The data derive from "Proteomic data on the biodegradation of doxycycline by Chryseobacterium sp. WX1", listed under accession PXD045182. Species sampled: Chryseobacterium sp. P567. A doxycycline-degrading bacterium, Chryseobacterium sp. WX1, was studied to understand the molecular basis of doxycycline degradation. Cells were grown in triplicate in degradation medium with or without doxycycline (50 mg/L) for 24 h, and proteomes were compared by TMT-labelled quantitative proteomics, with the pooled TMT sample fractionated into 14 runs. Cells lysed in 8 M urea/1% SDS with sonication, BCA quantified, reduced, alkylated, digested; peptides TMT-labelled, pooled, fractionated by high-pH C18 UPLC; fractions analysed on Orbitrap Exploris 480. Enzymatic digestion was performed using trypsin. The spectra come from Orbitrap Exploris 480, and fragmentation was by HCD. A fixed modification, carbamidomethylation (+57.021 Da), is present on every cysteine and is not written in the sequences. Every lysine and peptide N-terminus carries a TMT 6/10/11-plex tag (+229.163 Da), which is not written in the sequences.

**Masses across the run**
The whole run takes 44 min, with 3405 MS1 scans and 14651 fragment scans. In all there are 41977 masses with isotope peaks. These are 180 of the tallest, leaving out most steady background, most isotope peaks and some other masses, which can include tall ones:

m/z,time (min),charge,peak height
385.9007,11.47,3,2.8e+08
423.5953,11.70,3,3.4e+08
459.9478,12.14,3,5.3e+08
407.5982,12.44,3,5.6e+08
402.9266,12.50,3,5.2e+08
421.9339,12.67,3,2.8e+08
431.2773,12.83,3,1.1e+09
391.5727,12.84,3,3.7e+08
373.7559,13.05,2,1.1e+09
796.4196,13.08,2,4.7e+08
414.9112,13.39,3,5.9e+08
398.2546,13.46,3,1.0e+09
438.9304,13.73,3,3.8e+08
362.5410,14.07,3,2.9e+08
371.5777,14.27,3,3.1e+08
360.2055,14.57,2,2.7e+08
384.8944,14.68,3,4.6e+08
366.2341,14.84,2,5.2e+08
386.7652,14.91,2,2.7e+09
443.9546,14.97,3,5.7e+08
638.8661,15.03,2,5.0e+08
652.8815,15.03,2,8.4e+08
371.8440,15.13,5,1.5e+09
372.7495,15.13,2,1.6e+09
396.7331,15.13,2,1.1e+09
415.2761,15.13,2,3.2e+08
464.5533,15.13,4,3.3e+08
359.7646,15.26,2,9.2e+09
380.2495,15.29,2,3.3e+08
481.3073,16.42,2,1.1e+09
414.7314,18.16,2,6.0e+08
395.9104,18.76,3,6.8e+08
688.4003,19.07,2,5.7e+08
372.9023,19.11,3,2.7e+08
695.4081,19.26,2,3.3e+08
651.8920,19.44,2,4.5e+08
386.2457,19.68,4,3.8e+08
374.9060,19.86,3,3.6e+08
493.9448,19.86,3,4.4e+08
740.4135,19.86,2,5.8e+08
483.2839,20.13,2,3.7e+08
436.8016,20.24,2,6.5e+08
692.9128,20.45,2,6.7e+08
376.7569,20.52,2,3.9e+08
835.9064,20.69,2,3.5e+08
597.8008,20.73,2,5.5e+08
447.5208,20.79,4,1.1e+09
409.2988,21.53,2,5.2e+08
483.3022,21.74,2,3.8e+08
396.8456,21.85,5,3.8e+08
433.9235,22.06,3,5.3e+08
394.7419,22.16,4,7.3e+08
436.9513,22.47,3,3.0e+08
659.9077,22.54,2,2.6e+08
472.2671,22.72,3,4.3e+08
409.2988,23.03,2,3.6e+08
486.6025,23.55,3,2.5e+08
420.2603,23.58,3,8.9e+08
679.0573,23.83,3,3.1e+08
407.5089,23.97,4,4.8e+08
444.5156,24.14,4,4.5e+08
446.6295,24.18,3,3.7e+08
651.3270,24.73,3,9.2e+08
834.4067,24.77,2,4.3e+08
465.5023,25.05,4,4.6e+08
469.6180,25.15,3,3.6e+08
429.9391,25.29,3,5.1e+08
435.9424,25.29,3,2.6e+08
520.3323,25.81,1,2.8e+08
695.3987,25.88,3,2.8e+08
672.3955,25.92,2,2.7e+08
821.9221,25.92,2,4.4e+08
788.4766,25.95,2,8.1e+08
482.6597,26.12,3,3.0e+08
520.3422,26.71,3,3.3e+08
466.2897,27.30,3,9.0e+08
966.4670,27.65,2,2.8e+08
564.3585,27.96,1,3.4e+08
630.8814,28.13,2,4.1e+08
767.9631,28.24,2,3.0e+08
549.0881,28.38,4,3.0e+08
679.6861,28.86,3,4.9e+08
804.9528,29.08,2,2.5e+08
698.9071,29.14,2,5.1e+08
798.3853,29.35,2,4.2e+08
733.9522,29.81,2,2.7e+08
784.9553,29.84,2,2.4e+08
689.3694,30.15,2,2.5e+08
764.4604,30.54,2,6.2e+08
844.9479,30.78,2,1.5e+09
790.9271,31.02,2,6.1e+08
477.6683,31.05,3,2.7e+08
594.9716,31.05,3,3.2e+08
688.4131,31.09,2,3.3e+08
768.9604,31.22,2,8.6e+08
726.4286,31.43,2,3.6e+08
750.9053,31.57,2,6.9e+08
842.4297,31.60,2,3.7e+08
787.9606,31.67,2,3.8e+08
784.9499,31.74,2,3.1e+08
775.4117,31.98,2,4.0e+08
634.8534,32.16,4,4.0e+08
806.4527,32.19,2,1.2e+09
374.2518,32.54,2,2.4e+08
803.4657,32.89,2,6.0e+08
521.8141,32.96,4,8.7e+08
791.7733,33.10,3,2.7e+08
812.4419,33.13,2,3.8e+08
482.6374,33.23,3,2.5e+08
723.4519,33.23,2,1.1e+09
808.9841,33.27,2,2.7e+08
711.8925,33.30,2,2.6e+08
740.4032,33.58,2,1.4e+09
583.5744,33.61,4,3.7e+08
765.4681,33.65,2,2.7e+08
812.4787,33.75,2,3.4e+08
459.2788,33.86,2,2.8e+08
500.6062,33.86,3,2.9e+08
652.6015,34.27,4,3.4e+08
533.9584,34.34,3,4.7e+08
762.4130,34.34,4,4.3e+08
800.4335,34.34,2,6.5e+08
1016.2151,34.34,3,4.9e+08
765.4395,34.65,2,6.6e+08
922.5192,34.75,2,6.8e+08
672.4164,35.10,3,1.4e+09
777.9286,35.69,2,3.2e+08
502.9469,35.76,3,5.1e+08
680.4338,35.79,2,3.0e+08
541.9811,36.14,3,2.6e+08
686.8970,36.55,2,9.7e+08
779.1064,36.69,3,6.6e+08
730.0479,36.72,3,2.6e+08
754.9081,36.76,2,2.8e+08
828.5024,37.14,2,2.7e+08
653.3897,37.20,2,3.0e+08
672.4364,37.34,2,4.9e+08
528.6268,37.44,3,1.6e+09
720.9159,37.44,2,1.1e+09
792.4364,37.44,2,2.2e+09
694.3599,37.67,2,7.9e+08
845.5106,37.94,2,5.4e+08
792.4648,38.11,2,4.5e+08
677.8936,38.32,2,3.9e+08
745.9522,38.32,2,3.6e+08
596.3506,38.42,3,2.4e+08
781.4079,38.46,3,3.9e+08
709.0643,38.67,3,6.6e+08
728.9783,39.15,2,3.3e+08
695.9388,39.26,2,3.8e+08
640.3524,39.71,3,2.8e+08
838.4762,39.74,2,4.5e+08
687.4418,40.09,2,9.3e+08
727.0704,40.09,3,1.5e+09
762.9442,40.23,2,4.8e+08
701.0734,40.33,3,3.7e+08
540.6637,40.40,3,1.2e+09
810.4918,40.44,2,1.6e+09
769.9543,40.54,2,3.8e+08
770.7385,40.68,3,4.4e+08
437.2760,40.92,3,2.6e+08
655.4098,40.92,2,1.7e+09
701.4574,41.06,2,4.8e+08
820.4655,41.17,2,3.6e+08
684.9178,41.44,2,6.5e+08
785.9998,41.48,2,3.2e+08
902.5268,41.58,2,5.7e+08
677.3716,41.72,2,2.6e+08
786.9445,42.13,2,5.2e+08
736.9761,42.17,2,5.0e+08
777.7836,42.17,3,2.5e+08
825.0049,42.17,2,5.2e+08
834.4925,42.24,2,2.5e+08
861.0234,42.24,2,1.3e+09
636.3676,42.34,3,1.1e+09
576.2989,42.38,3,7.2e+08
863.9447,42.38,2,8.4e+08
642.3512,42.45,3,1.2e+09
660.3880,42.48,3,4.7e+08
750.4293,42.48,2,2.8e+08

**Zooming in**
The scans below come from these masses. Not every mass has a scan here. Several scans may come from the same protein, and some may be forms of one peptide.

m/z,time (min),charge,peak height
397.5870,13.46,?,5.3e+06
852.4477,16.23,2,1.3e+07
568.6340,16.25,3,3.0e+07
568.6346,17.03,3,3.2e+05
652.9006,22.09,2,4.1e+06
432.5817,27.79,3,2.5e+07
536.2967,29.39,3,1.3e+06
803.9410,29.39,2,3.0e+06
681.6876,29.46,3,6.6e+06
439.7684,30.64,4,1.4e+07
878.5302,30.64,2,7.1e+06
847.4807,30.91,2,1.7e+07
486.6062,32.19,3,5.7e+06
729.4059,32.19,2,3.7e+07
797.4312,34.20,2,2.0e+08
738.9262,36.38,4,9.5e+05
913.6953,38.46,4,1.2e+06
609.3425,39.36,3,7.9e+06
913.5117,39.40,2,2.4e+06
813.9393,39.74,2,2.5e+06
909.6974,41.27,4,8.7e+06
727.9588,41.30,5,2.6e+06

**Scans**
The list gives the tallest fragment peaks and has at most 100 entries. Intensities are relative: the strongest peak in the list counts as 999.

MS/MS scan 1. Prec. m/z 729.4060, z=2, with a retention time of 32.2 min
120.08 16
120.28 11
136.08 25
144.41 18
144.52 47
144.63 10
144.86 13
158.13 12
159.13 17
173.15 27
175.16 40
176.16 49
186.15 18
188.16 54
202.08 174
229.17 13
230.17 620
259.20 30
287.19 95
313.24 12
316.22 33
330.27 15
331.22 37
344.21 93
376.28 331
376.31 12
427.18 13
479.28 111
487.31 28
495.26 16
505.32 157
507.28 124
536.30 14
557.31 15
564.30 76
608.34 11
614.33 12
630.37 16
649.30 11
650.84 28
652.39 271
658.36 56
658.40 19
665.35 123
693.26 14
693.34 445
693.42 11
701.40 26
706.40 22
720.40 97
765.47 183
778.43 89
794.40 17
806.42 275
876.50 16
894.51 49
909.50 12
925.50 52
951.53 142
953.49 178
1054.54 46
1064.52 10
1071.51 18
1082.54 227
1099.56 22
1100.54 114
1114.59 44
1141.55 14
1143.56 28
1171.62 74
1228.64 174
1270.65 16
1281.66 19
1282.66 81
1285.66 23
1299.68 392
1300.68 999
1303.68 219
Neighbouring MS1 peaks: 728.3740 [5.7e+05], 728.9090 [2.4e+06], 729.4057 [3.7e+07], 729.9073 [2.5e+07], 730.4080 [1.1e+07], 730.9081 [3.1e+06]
Peak identities: 230.17 whole tag; 693.34 b5; 376.28 y1; 806.42 b6; 652.39 y3; 1082.54 b8; 765.47 y4; 953.49 b7; 505.32 y2; 951.53 y6; 507.28 b3; 665.35 a5; 479.28 a3; 720.40 p-H2O²⁺; 287.19 b1; 344.21 b2; 778.43 a6; 564.30 b4; 1171.62 y8; 925.50 a7; 894.51 y5; 1054.54 a8; 1114.59 y7; 316.22 a2; 259.20 a1; 487.31 y2-H2O; 136.08 immonium Y; 876.50 y5-H2O; 120.08 immonium F; 536.30 a4; 1064.52 b8-H2O
Proposed sequence: GGYGEIFEK
Estimated probability: 0.99
Next best: none close
Protein: Organic solvent tolerance protein OstA (EU348_05495, A0A411DJX8, Chryseobacterium indologenes)

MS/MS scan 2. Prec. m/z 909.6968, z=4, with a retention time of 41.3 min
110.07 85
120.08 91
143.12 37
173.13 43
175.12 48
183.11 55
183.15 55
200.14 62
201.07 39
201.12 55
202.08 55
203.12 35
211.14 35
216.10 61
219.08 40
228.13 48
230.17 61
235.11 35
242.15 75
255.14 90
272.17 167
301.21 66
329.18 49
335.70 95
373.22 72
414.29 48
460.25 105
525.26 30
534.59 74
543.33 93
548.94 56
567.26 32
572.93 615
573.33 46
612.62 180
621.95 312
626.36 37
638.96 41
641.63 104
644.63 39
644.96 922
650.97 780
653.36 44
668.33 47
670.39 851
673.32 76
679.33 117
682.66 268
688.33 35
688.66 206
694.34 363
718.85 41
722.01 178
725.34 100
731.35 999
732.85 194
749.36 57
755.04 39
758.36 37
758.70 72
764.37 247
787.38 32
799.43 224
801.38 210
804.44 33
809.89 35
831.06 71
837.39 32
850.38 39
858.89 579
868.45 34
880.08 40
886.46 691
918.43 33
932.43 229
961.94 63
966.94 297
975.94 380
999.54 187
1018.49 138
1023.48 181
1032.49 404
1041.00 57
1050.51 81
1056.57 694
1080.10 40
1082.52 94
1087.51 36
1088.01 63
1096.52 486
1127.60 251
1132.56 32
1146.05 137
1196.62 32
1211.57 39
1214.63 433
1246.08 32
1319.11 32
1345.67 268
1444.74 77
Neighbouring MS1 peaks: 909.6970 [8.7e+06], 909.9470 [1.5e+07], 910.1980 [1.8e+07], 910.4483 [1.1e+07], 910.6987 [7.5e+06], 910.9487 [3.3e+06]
Peak identities: 731.35 b16³⁺; 670.39 y6; 650.97 b14³⁺; 1056.57 y10; 886.46 y8; 572.93 b12³⁺; 858.89 b12²⁺; 1096.52 b16²⁺; 1214.63 y12; 1032.49 b15²⁺; 975.94 b14²⁺; 621.95 b13³⁺; 966.94 b14-H2O²⁺; 1345.67 y13; 1127.60 y11; 764.37 b17³⁺; 932.43 b13²⁺; 799.43 y7; 801.38 b11²⁺; 688.66 b15³⁺; 732.85 b10²⁺; 999.54 y9; 1023.48 b15-H2O²⁺; 272.17 y2; 1146.05 b17²⁺; 460.25 y4; 335.70 y6²⁺; 543.33 b3; 120.08 immonium F; 255.14 y2-NH3; 110.07 immonium H; 1050.51 b7; 1444.74 y14; 242.15 internal LQ; 534.59 b11³⁺; 373.22 y3; 301.21 b1; 1088.01 b16-NH3²⁺; 200.14 internal QV-CO; 230.17 whole tag; 216.10 internal SAG; 183.11 internal SL-H2O; 201.12 internal SL; 183.15 internal PL-CO; 329.18 internal SLQ; 228.13 internal QV; 175.12 y1; 414.29 b2; 668.33 b9²⁺; 573.33 y5; 653.36 y6-NH3; 173.13 internal SL-CO; 219.08 internal MS; 201.07 internal MS-H2O; 1211.57 b18²⁺; 850.38 b12-NH3²⁺; 1087.51 b16-H2O²⁺; 211.14 internal PL; 235.11 internal FS; 868.45 y8-H2O; 804.44 b5; 1196.62 y12-H2O; 1319.11 b21²⁺; 1246.08 b19-H2O²⁺
Proposed sequence: AIEFNMDREEHDFSLQVMSAGLSEPLSTPR
Estimated probability: 0.99
Next best: none close
Protein: Ribosome maturation factor RimP (rimP, A0A411DR22, Chryseobacterium indologenes)

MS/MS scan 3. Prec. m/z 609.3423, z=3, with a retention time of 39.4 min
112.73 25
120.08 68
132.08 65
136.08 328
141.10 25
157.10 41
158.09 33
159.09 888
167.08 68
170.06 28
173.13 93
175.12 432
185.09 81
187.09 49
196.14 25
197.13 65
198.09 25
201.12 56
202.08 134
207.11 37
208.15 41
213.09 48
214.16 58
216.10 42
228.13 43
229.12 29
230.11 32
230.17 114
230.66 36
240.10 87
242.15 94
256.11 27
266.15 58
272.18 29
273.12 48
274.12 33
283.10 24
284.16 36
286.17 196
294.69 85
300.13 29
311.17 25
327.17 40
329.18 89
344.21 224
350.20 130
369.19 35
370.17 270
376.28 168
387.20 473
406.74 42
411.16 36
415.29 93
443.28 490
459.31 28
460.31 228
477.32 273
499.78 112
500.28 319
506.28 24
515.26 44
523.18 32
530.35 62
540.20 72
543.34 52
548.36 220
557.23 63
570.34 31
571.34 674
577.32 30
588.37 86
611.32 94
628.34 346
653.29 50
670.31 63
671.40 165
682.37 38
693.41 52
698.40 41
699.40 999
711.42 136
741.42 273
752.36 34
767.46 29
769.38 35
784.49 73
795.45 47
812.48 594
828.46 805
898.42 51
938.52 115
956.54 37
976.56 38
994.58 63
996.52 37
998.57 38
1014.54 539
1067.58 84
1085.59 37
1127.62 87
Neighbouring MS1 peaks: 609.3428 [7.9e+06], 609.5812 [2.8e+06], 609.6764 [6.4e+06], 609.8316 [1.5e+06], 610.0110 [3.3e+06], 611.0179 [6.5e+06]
Peak identities: 699.40 b4; 159.09 immonium W; 828.46 y7; 571.34 b3; 812.48 b5; 1014.54 y8; 443.28 b2; 387.20 y3; 175.12 y1; 628.34 y5; 500.28 y4; 741.42 y6; 370.17 y3-NH3; 344.21 b1; 671.40 a4; 230.17 whole tag; 611.32 y5-NH3; 242.15 internal QL; 415.29 a2; 173.13 internal SL-CO; 329.18 internal SLQ; 1127.62 y9; 1067.58 b7-H2O; 185.09 internal PD-CO; 784.49 a5; 214.16 internal QL-CO; 201.12 internal SL; 543.34 a3; 213.09 internal PD; 273.12 y2-NH3; 795.45 b5-NH3; 515.26 internal QLWS; 228.13 internal VQ; 682.37 b4-NH3; 998.57 b6; 996.52 y8-H2O; 1085.59 b7; 274.12 internal WS; 158.09 y1-NH3; 256.11 internal WS-H2O; 311.17 internal SLQ-H2O
Proposed sequence: NVQQLWSLQIPDR
Estimated probability: 0.99
Next best: none close
Protein: Serine hydrolase (EU348_14075, A0A411DPF1, Chryseobacterium indologenes)

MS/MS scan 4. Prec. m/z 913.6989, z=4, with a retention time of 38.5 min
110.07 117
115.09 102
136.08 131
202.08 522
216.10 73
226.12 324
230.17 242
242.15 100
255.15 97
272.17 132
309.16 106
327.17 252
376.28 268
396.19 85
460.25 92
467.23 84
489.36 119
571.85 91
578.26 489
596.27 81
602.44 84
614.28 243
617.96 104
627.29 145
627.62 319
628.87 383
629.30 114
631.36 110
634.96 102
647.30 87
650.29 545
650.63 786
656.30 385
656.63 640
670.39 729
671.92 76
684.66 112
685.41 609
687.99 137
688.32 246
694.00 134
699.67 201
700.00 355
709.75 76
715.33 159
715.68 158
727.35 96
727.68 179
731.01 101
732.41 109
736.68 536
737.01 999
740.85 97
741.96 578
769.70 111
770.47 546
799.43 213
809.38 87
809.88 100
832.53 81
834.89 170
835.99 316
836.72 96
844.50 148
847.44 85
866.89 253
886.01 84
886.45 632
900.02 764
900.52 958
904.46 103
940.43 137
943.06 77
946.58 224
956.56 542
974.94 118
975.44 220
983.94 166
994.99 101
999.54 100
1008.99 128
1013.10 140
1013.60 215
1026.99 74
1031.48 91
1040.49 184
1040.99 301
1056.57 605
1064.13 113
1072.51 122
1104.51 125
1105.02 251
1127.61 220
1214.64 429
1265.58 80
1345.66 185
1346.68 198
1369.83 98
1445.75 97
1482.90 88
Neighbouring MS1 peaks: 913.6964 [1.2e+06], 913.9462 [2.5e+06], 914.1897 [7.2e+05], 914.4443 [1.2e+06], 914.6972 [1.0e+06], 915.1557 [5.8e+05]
Relative to scan 2, the neutral mass is about 16.01 Da heavier. Shared peaks include that scan's y4, y6, y7, y8, y9, y10, y11 and y12. Moved by the same mass, divided by the ion's charge: scan 2's b10²⁺ to 740.85, b11²⁺ to 809.38, b12²⁺ to 866.89, b12³⁺ to 578.26, b13²⁺ to 940.43.
Peak identities: 737.01 b16³⁺ 13C; 670.39 y6; 656.63 b14³⁺ 13C; 886.45 y8; 1056.57 y10; 736.68 b16³⁺; 578.26 b12³⁺; 1214.64 y12; 656.30 b14³⁺; 627.62 b13³⁺ 13C; 1040.99 b15²⁺ 13C; 866.89 b12²⁺; 1105.02 b16²⁺ 13C; 230.17 whole tag; 975.44 b14-NH3²⁺; 1127.61 y11; 799.43 y7; 1040.49 b15²⁺; 983.94 b14²⁺; 627.29 b13³⁺; 940.43 b13²⁺; 694.00 b15³⁺; 272.17 y2; 1104.51 b16²⁺; 974.94 b14-H2O²⁺; 110.07 immonium H; 769.70 b17³⁺; 242.15 internal AGL; 809.88 b11²⁺ 13C; 999.54 y9; 255.15 y2-NH3; 740.85 b10²⁺; 460.25 y4; 1031.48 b15-H2O²⁺; 809.38 b11²⁺; 216.10 internal SAG
Proposed sequence: AIEFNM[+15.9949]DREEHDFSLQVMSAGLSEPLSTPR
Estimated probability: 0.99
Next best: none close
Protein: Ribosome maturation factor RimP (rimP, A0A411DR22, Chryseobacterium indologenes)

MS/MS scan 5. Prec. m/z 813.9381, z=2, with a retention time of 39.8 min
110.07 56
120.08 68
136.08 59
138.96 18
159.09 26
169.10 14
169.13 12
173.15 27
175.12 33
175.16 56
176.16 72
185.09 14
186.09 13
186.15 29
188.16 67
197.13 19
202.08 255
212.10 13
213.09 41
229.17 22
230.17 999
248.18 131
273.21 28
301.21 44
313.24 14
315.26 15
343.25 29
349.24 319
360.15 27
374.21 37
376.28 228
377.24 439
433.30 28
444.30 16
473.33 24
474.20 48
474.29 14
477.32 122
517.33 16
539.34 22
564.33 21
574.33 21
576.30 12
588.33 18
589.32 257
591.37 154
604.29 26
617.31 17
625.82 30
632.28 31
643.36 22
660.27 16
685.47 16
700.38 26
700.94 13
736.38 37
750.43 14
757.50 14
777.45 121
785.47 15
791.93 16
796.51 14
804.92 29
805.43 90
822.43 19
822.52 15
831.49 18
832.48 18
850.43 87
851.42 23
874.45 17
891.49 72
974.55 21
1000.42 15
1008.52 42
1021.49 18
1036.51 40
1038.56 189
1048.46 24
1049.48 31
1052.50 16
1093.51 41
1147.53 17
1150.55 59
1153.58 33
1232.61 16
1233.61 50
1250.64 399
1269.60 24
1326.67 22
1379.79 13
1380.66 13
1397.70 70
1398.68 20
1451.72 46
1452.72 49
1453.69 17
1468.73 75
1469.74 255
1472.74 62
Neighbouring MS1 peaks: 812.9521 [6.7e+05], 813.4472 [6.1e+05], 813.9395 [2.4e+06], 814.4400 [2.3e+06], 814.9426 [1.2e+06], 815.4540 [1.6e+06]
Peak identities: 230.17 whole tag; 377.24 b1; 1250.64 y8; 349.24 a1; 589.32 b3; 376.28 y1; 1038.56 y6; 591.37 y3; 477.32 y2; 777.45 y4; 805.43 p-NH3²⁺; 850.43 b5; 891.49 y5; 120.08 immonium F; 1150.55 b7; 474.20 internal PDFN; 1008.52 a6; 213.09 internal PD; 1036.51 b6; 736.38 b4; 1153.58 y7; 625.82 y8²⁺; 360.15 internal PDF; 159.09 immonium W; 574.33 y3-NH3; 617.31 y8-NH3²⁺; 660.27 internal PDFNW; 474.29 b2; 185.09 internal PD-CO
Proposed sequence: FPDFNWNTK
Estimated probability: 0.99
Next best: none close
Protein: Organic solvent tolerance protein OstA (EU348_05495, A0A411DJX8, Chryseobacterium indologenes)

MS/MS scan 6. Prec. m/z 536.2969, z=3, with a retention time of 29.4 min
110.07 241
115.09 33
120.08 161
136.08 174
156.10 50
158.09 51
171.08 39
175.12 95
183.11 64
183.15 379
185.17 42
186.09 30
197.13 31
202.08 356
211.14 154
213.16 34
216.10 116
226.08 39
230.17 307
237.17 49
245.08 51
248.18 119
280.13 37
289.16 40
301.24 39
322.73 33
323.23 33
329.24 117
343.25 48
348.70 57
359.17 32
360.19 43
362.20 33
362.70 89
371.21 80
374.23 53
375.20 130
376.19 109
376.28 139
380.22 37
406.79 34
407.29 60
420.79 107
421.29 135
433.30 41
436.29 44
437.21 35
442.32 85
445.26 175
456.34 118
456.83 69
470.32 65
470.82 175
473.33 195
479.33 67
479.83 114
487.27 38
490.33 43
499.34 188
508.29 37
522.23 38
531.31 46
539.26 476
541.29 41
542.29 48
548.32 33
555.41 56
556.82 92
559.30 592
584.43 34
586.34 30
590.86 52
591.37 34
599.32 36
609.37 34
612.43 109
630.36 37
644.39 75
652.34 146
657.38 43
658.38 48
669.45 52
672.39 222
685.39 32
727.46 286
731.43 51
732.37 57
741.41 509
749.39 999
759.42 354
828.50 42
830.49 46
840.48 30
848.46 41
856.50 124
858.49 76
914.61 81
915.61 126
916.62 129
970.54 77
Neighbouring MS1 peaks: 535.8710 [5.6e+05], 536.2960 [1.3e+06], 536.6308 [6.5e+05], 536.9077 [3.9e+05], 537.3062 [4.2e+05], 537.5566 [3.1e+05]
Peak identities: 749.39 y7; 559.30 b4; 741.41 b6-H2O; 539.26 y5; 183.15 internal PI-CO; 759.42 b6; 230.17 whole tag; 672.39 b5; 445.26 b3; 136.08 immonium Y; 211.14 internal PI; 652.34 y6; 375.20 y7²⁺; 376.19 y4; 175.12 y1; 858.49 b7; 644.39 a5; 732.37 y7-NH3; 158.09 y1-NH3; 531.31 a4; 830.49 a7; 848.46 y8; 541.29 b4-H2O; 289.16 y3; 522.23 y5-NH3; 359.17 y4-NH3; 197.13 internal VP; 186.09 internal AN; 840.48 b7-H2O
Proposed sequence: GSANLSVPIYSGGR
Estimated probability: 0.99
Next best: none close
Protein: TolC family protein (EG352_08915, A0AAD0YV67, Chryseobacterium indologenes)

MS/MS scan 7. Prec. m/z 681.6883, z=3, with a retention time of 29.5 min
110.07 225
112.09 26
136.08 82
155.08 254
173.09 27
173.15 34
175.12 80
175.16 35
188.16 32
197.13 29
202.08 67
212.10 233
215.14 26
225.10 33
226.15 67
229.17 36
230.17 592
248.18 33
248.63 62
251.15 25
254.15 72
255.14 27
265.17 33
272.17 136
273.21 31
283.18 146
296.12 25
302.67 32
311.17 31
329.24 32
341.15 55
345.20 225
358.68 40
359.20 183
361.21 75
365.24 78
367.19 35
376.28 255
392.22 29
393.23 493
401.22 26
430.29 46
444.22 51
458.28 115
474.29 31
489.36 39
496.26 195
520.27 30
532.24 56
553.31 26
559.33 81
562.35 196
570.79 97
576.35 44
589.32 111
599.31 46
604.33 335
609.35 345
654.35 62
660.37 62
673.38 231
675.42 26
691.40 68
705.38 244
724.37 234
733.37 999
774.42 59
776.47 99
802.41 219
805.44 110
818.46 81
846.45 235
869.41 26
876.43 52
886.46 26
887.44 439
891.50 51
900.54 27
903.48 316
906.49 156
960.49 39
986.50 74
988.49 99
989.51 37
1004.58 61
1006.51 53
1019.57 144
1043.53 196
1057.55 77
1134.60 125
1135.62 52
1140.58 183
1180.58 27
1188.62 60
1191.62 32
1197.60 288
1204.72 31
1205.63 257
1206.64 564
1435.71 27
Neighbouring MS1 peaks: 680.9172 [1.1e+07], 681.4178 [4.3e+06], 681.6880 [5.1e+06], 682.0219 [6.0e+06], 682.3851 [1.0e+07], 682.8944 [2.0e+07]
Peak identities: 733.37 b4; 230.17 whole tag; 393.23 b1; 887.44 y7; 609.35 y5; 604.33 b3; 903.48 b6; 1197.60 y11; 155.08 internal GP; 705.38 a4; 846.45 b5; 724.37 y6; 212.10 internal PN; 110.07 immonium H; 1043.53 y9; 496.26 y4; 1140.58 y10; 359.20 y3; 272.17 y2; 570.79 y10²⁺; 136.08 immonium Y; 818.46 a5; 175.12 y1; 365.24 a1; 1057.55 b8; 986.50 y8; 254.15 internal PGV; 248.63 y4²⁺; 532.24 internal PGVYD; 341.15 internal PNE; 444.22 y7²⁺; 599.31 y11²⁺; 225.10 internal HS; 311.17 internal GPGV; 255.14 y2-NH3; 112.09 immonium R-NH3; 251.15 internal IH
Proposed sequence: YPNEIGPGVYDIHSPR
Estimated probability: 0.99
Next best: none close
Protein: 5-methyltetrahydropteroyltriglutamate--homocysteine methyltransferase (metE, A0A411DT77, Chryseobacterium indologenes)

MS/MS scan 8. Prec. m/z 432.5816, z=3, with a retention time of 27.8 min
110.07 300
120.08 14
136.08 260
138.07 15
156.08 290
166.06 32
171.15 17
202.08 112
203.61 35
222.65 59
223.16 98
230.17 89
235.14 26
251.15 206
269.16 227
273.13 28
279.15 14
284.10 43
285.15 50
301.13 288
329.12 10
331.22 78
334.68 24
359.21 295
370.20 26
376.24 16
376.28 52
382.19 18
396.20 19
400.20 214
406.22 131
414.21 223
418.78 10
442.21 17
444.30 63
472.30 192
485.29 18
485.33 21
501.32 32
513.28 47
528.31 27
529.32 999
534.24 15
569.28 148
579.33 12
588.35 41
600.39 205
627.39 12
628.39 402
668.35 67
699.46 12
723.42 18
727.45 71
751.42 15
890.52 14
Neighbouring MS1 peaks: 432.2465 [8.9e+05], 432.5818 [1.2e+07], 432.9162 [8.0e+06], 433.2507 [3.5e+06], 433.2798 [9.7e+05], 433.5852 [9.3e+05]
Peak identities: 529.32 b3; 628.39 b4; 110.07 immonium H; 359.21 b1; 156.08 y1; 301.13 internal YH; 136.08 immonium Y; 269.16 y2; 414.21 internal YHL; 400.20 internal VYH; 251.15 y2-H2O; 600.39 a4; 472.30 b2; 569.28 y4; 406.22 y3; 230.17 whole tag; 331.22 a1; 727.45 b5; 668.35 y5; 444.30 a2; 285.15 y4²⁺; 513.28 internal VYHL; 203.61 y3²⁺; 501.32 a3; 273.13 internal YH-CO; 334.68 y5²⁺; 138.07 y1-H2O; 890.52 b6; 699.46 a5
Proposed sequence: EIGVVYHLH
Estimated probability: 0.99
Next best: none close
Protein: NADH-quinone oxidoreductase subunit C (nuoC, A0A1Z3W8V6, Chryseobacterium indologenes)

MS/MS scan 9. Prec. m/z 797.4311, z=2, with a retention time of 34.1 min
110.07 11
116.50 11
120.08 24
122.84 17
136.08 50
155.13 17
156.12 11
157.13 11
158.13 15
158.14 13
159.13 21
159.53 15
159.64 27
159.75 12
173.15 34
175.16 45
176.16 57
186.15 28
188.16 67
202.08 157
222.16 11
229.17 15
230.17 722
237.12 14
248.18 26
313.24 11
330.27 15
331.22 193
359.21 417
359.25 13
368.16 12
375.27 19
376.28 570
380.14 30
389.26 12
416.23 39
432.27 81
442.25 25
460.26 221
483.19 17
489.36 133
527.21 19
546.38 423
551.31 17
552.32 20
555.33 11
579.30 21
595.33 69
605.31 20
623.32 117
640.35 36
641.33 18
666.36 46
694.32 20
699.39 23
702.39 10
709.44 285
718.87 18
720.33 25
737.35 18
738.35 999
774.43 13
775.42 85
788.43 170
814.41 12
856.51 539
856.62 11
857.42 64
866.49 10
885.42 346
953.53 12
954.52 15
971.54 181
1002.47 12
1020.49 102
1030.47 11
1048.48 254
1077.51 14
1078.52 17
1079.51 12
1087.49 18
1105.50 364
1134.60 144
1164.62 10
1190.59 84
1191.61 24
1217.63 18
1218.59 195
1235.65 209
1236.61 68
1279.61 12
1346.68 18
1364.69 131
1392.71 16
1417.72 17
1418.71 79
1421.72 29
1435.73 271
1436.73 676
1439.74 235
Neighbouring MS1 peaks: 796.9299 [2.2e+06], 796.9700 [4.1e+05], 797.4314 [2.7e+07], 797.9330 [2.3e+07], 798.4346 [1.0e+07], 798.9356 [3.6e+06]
Peak identities: 738.35 b4; 230.17 whole tag; 376.28 y1; 856.51 y5; 546.38 y3; 359.21 b1; 1105.50 b7; 885.42 b5; 709.44 y4; 1048.48 b6; 460.26 b2; 1235.65 y8; 1218.59 b8; 331.22 a1; 971.54 y6; 788.43 p-H2O²⁺; 1134.60 y7; 489.36 y2; 623.32 b3; 1020.49 a6; 1190.59 a8; 432.27 a2; 595.33 a3; 857.42 a5; 136.08 immonium Y; 380.14 internal TYD; 442.25 b2-H2O; 720.33 b4-H2O; 120.08 immonium F; 605.31 b3-H2O; 527.21 internal TYDF; 1217.63 y8-H2O; 1087.49 b7-H2O; 1078.52 a7 13C; 483.19 internal DFYG; 954.52 y6-NH3; 1077.51 a7; 359.25 y1-NH3; 368.16 internal FYG; 953.53 y6-H2O; 1030.47 b6-H2O
Proposed sequence: ETYDFYGIK
Estimated probability: 0.99
Next best: none close
Protein: NADH-quinone oxidoreductase subunit C (nuoC, A0A1Z3W8V6, Chryseobacterium indologenes)

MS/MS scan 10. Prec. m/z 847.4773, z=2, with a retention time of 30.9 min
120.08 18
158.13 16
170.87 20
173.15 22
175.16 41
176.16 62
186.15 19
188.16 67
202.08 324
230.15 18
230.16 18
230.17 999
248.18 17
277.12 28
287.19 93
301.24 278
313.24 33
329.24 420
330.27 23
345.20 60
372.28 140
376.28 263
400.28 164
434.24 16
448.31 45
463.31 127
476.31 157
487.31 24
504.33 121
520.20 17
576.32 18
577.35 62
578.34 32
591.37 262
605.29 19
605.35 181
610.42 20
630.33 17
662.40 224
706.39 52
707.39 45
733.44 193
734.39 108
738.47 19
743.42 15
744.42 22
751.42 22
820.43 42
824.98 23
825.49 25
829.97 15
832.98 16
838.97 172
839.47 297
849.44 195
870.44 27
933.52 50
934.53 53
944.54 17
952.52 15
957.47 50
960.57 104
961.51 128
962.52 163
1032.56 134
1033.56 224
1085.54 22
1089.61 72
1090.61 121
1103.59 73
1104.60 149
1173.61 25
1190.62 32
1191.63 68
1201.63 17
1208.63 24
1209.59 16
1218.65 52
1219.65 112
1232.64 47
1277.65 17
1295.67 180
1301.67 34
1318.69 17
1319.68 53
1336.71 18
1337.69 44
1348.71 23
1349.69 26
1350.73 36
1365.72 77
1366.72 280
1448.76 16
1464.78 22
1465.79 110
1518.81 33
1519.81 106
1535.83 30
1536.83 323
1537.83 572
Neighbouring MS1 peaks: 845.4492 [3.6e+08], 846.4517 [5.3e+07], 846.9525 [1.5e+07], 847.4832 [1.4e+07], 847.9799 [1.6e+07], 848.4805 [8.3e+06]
Peak identities: 230.17 whole tag; 329.24 b1; 839.47 p-NH3²⁺ 13C; 301.24 a1; 376.28 y1; 591.37 y3; 662.40 y4; 733.44 y5; 605.35 b3; 838.97 p-NH3²⁺; 476.31 b2; 1032.56 b7; 961.51 b6; 504.33 y2; 734.39 b4; 960.57 y7; 1365.72 y10; 1103.59 b8; 1089.61 y8; 577.35 a3; 934.53 a6 13C; 706.39 a4; 1218.65 y9; 933.52 a6; 448.31 a2; 1190.62 b9; 487.31 y2-NH3; 120.08 immonium F; 1318.69 b10; 1201.63 y9-NH3; 520.20 internal FEEN
Proposed sequence: VFEENLAASQK
Estimated probability: 0.99
Next best: none close
Protein: TolC family protein (EG352_08915, A0AAD0YV67, Chryseobacterium indologenes)

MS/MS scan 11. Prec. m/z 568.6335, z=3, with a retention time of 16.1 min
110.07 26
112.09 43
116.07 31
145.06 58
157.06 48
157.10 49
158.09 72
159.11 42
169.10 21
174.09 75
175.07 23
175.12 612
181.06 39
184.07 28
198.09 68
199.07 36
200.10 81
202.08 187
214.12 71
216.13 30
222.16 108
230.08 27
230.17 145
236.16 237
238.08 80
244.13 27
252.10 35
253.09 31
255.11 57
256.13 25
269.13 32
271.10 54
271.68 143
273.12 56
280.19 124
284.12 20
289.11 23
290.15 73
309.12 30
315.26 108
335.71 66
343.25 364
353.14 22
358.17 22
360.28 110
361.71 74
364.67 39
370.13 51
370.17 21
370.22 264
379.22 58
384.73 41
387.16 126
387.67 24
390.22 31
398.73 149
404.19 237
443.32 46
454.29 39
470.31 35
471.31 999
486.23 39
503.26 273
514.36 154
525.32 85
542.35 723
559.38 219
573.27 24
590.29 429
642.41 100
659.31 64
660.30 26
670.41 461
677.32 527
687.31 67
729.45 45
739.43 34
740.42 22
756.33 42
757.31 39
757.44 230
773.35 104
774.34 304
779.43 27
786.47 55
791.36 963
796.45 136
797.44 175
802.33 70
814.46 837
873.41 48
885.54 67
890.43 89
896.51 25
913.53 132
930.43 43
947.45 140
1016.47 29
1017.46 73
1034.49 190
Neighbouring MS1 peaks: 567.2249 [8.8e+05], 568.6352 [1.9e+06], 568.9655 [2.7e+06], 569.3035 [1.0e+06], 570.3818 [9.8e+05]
Peak identities: 471.31 b2; 791.36 y7; 814.46 b6; 542.35 b3; 175.12 y1; 677.32 y6; 670.41 b4; 590.29 y5; 343.25 b1; 774.34 y7-NH3; 503.26 y4; 404.19 y3; 757.44 b5; 1034.49 y10; 797.44 b6-NH3; 514.36 a3; 230.17 whole tag; 947.45 y9; 796.45 b6-H2O; 913.53 b7; 387.16 y3-NH3; 315.26 a1; 773.35 y7-H2O; 642.41 a4; 890.43 y8; 525.32 b3-NH3; 200.10 internal QA; 290.15 y2; 1017.46 y10-NH3; 158.09 y1-NH3; 214.12 internal VN; 885.54 a7; 659.31 y6-H2O; 145.06 internal SG; 273.12 y2-NH3; 786.47 a6; 271.10 internal NSS-H2O; 157.10 internal GV; 873.41 y8-NH3; 157.06 internal SS-H2O; 443.32 a2; 729.45 a5; 112.09 immonium R-NH3; 930.43 y9-NH3; 486.23 y4-NH3; 454.29 b2-NH3; 739.43 b5-H2O; 1016.47 y10-H2O; 244.13 internal SGV; 230.08 internal ND; 896.51 b7-NH3; 387.67 y7-NH3²⁺; 573.27 y5-NH3; 175.07 internal SS; 289.11 internal NSS; 358.17 internal SGVN
Proposed sequence: IQAQSGVNSSVNDR
Estimated probability: 0.99
Next best: none close
Protein: UDP-3-O-acylglucosamine N-acyltransferase (lpxD, A0A411DJJ8, Chryseobacterium indologenes)

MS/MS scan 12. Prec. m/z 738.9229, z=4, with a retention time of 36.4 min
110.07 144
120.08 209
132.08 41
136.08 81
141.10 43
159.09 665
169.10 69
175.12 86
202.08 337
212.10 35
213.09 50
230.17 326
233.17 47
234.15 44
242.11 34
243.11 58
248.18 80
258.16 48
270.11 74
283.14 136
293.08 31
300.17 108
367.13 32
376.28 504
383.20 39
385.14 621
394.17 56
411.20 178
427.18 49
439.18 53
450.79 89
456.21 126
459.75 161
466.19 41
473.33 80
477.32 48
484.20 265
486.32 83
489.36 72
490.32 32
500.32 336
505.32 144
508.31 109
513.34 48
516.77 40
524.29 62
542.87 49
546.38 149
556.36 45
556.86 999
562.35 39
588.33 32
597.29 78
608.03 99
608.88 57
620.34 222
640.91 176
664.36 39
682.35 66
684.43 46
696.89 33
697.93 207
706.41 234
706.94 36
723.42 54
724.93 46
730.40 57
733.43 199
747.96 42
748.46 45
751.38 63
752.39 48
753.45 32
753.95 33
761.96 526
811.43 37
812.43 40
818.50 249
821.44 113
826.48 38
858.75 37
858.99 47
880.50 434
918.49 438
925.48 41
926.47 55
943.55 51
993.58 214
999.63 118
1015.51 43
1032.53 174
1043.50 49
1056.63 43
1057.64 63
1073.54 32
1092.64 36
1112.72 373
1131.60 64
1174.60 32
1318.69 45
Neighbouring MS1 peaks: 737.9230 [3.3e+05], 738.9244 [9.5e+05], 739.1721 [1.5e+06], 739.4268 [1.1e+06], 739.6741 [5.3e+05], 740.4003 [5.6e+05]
Peak identities: 556.86 b6²⁺; 159.09 immonium W; 761.96 b10²⁺; 376.28 y1; 918.49 y6; 1112.72 b6; 500.32 b5²⁺; 230.17 whole tag; 818.50 b11²⁺; 706.41 y4; 697.93 b9²⁺; 411.20 internal PANQ; 640.91 b8²⁺; 1032.53 y7; 459.75 y6²⁺; 546.38 y3; 283.14 internal PAN; 999.63 b5; 821.44 y5; 450.79 b4²⁺; 489.36 y2; 169.10 internal PA; 1131.60 y8; 524.29 internal PANQL; 243.11 internal QN; 213.09 internal PD; 1015.51 y7-NH3; 141.10 internal PA-CO; 516.77 y7²⁺; 212.10 internal NP; 753.95 b10-NH3²⁺ 13C; 753.45 b10-NH3²⁺
Proposed sequence: KAQNVIPANQLWVNPDCGLK
Estimated probability: 0.99
Next best: none close
Protein: 5-methyltetrahydropteroyltriglutamate--homocysteine methyltransferase (metE, A0A411DT77, Chryseobacterium indologenes)

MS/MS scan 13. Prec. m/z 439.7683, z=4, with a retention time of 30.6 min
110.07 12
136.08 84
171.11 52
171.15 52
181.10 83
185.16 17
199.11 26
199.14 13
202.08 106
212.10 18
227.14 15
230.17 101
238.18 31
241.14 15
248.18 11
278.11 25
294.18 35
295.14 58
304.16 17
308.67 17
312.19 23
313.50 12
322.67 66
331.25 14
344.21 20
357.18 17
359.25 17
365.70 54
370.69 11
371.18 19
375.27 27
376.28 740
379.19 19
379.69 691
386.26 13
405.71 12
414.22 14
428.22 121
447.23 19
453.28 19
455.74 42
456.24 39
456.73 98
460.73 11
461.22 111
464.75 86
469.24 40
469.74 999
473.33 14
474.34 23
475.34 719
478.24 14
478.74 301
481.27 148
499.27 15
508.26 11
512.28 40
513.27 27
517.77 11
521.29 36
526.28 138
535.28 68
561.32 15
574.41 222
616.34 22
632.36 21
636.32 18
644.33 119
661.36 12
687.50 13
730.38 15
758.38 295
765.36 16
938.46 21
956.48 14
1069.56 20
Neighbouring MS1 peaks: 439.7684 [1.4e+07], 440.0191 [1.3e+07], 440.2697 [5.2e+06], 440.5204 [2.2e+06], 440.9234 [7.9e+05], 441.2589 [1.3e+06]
Peak identities: 469.74 b6-H2O²⁺; 376.28 y1; 475.34 y2; 379.69 b4²⁺; 478.74 b6²⁺; 758.38 b4; 574.41 y3; 481.27 b2; 526.28 b7-H2O²⁺; 428.22 b5²⁺; 644.33 b3; 230.17 whole tag; 136.08 immonium Y; 181.10 internal PT-H2O; 535.28 b7²⁺; 322.67 b3²⁺; 171.15 internal VV-CO; 171.11 internal PT-CO; 294.18 internal PTL-H2O; 238.18 y2²⁺; 199.11 internal PT; 278.11 internal YN; 312.19 internal PTL; 616.34 a3; 938.46 b6-H2O; 632.36 b9-H2O²⁺; 344.21 b1; 1069.56 b7; 453.28 a2; 371.18 b4-NH3²⁺; 212.10 internal NP; 359.25 y1-NH3; 241.14 b2²⁺; 730.38 a4; 956.48 b6; 687.50 y4; 199.14 internal VV; 110.07 immonium H; 370.69 b4-H2O²⁺
Proposed sequence: NHYNPTLIVVK
Estimated probability: 0.99
Next best: none close
Protein: UDP-3-O-acylglucosamine N-acyltransferase (lpxD, A0A411DJJ8, Chryseobacterium indologenes)

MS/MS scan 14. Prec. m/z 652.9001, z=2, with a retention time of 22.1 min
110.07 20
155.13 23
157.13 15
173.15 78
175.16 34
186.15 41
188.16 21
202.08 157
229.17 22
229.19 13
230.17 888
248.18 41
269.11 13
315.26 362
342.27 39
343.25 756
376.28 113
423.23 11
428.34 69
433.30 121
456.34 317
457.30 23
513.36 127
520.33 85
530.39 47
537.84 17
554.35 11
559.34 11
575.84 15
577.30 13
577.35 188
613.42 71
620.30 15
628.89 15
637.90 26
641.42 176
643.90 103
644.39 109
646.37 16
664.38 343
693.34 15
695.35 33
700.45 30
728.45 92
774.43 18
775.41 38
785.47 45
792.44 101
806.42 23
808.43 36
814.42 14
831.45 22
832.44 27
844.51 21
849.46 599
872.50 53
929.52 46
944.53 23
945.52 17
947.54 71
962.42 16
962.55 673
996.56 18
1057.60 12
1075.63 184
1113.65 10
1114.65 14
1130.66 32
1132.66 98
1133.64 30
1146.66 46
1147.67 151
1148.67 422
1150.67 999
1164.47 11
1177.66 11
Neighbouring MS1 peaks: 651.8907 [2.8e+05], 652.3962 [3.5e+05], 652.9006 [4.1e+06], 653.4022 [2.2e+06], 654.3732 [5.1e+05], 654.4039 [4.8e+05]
Peak identities: -
Proposed sequence: unassigned

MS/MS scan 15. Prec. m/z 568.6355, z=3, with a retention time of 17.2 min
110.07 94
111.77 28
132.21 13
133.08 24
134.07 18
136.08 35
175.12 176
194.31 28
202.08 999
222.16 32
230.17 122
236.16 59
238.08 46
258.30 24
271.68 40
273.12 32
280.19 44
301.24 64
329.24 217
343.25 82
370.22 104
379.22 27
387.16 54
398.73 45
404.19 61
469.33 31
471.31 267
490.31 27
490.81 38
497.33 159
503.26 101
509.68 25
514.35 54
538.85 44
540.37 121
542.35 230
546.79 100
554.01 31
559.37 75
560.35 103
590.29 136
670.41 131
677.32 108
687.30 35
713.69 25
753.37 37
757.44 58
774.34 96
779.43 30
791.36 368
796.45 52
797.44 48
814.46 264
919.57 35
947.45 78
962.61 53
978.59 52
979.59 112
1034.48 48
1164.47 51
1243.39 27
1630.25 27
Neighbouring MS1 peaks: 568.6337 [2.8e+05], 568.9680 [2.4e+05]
Same precursor as scan 11. Shared peaks include that scan's y1, y3, y4, y5, y6, y7, y9 and y10.
Peak identities: 791.36 y7; 471.31 b2; 814.46 b6; 542.35 b3; 175.12 y1; 590.29 y5; 670.41 b4; 230.17 whole tag; 677.32 y6; 503.26 y4; 774.34 y7-NH3; 343.25 b1; 947.45 y9; 404.19 y3; 757.44 b5; 387.16 y3-NH3; 514.35 a3; 796.45 b6-H2O; 1034.48 y10; 797.44 b6-NH3; 273.12 y2-NH3
Proposed sequence: IQAQSGVNSSVNDR
Estimated probability: 0.99
Next best: none close
Protein: UDP-3-O-acylglucosamine N-acyltransferase (lpxD, A0A411DJJ8, Chryseobacterium indologenes)

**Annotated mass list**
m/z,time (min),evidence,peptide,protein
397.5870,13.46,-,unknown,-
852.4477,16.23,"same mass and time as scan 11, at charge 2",IQAQSGVNSSVNDR,lpxD
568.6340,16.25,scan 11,IQAQSGVNSSVNDR,lpxD
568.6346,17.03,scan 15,IQAQSGVNSSVNDR,lpxD
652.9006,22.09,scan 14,unknown,-
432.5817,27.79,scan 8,EIGVVYHLH,nuoC
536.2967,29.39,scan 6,GSANLSVPIYSGGR,TolC family protein (A0AAD0YV67)
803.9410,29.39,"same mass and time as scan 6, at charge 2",GSANLSVPIYSGGR,TolC family protein (A0AAD0YV67)
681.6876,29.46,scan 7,YPNEIGPGVYDIHSPR,metE
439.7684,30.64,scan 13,NHYNPTLIVVK,lpxD
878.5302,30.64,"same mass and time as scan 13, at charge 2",NHYNPTLIVVK,lpxD
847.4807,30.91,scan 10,VFEENLAASQK,TolC family protein (A0AAD0YV67)
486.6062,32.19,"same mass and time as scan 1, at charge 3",GGYGEIFEK,Organic solvent tolerance protein OstA (A0A411DJX8)
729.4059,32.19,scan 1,GGYGEIFEK,Organic solvent tolerance protein OstA (A0A411DJX8)
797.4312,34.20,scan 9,ETYDFYGIK,nuoC
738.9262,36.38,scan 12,KAQNVIPANQLWVNPDCGLK,metE
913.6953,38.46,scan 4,AIEFNM[+15.9949]DREEHDFSLQVMSAGLSEPLSTPR,rimP
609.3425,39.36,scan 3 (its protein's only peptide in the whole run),NVQQLWSLQIPDR,Serine hydrolase (A0A411DPF1) (rests on one peptide)
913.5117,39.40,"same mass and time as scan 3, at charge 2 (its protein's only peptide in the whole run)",NVQQLWSLQIPDR,Serine hydrolase (A0A411DPF1) (rests on one peptide)
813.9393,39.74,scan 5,FPDFNWNTK,Organic solvent tolerance protein OstA (A0A411DJX8)
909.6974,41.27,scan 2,AIEFNMDREEHDFSLQVMSAGLSEPLSTPR,rimP
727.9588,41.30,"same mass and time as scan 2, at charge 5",AIEFNMDREEHDFSLQVMSAGLSEPLSTPR,rimP

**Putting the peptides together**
- Scans 1 and 5: 2 peptides of Organic solvent tolerance protein OstA (EU348_05495, A0A411DJX8, Chryseobacterium indologenes). These scans cover residues 291-299 and 519-527 of its 579 residues.
- Scans 6 and 10: 2 peptides of TolC family protein (EG352_08915, A0AAD0YV67, Chryseobacterium indologenes). These scans cover residues 106-119 and 165-175 of its 438 residues.
- Scans 7 and 12: 2 peptides of 5-methyltetrahydropteroyltriglutamate--homocysteine methyltransferase (metE, A0A411DT77, Chryseobacterium indologenes). These scans cover residues 693-708 and 721-740 of its 767 residues.
- Scans 8 and 9: 2 peptides of NADH-quinone oxidoreductase subunit C (nuoC, A0A1Z3W8V6, Chryseobacterium indologenes). These scans cover residues 69-77 and 114-122 of its 164 residues.
- Scans 11, 13 and 15: 2 peptides of UDP-3-O-acylglucosamine N-acyltransferase (lpxD, A0A411DJJ8, Chryseobacterium indologenes). These scans cover residues 68-78 and 286-299 of its 343 residues.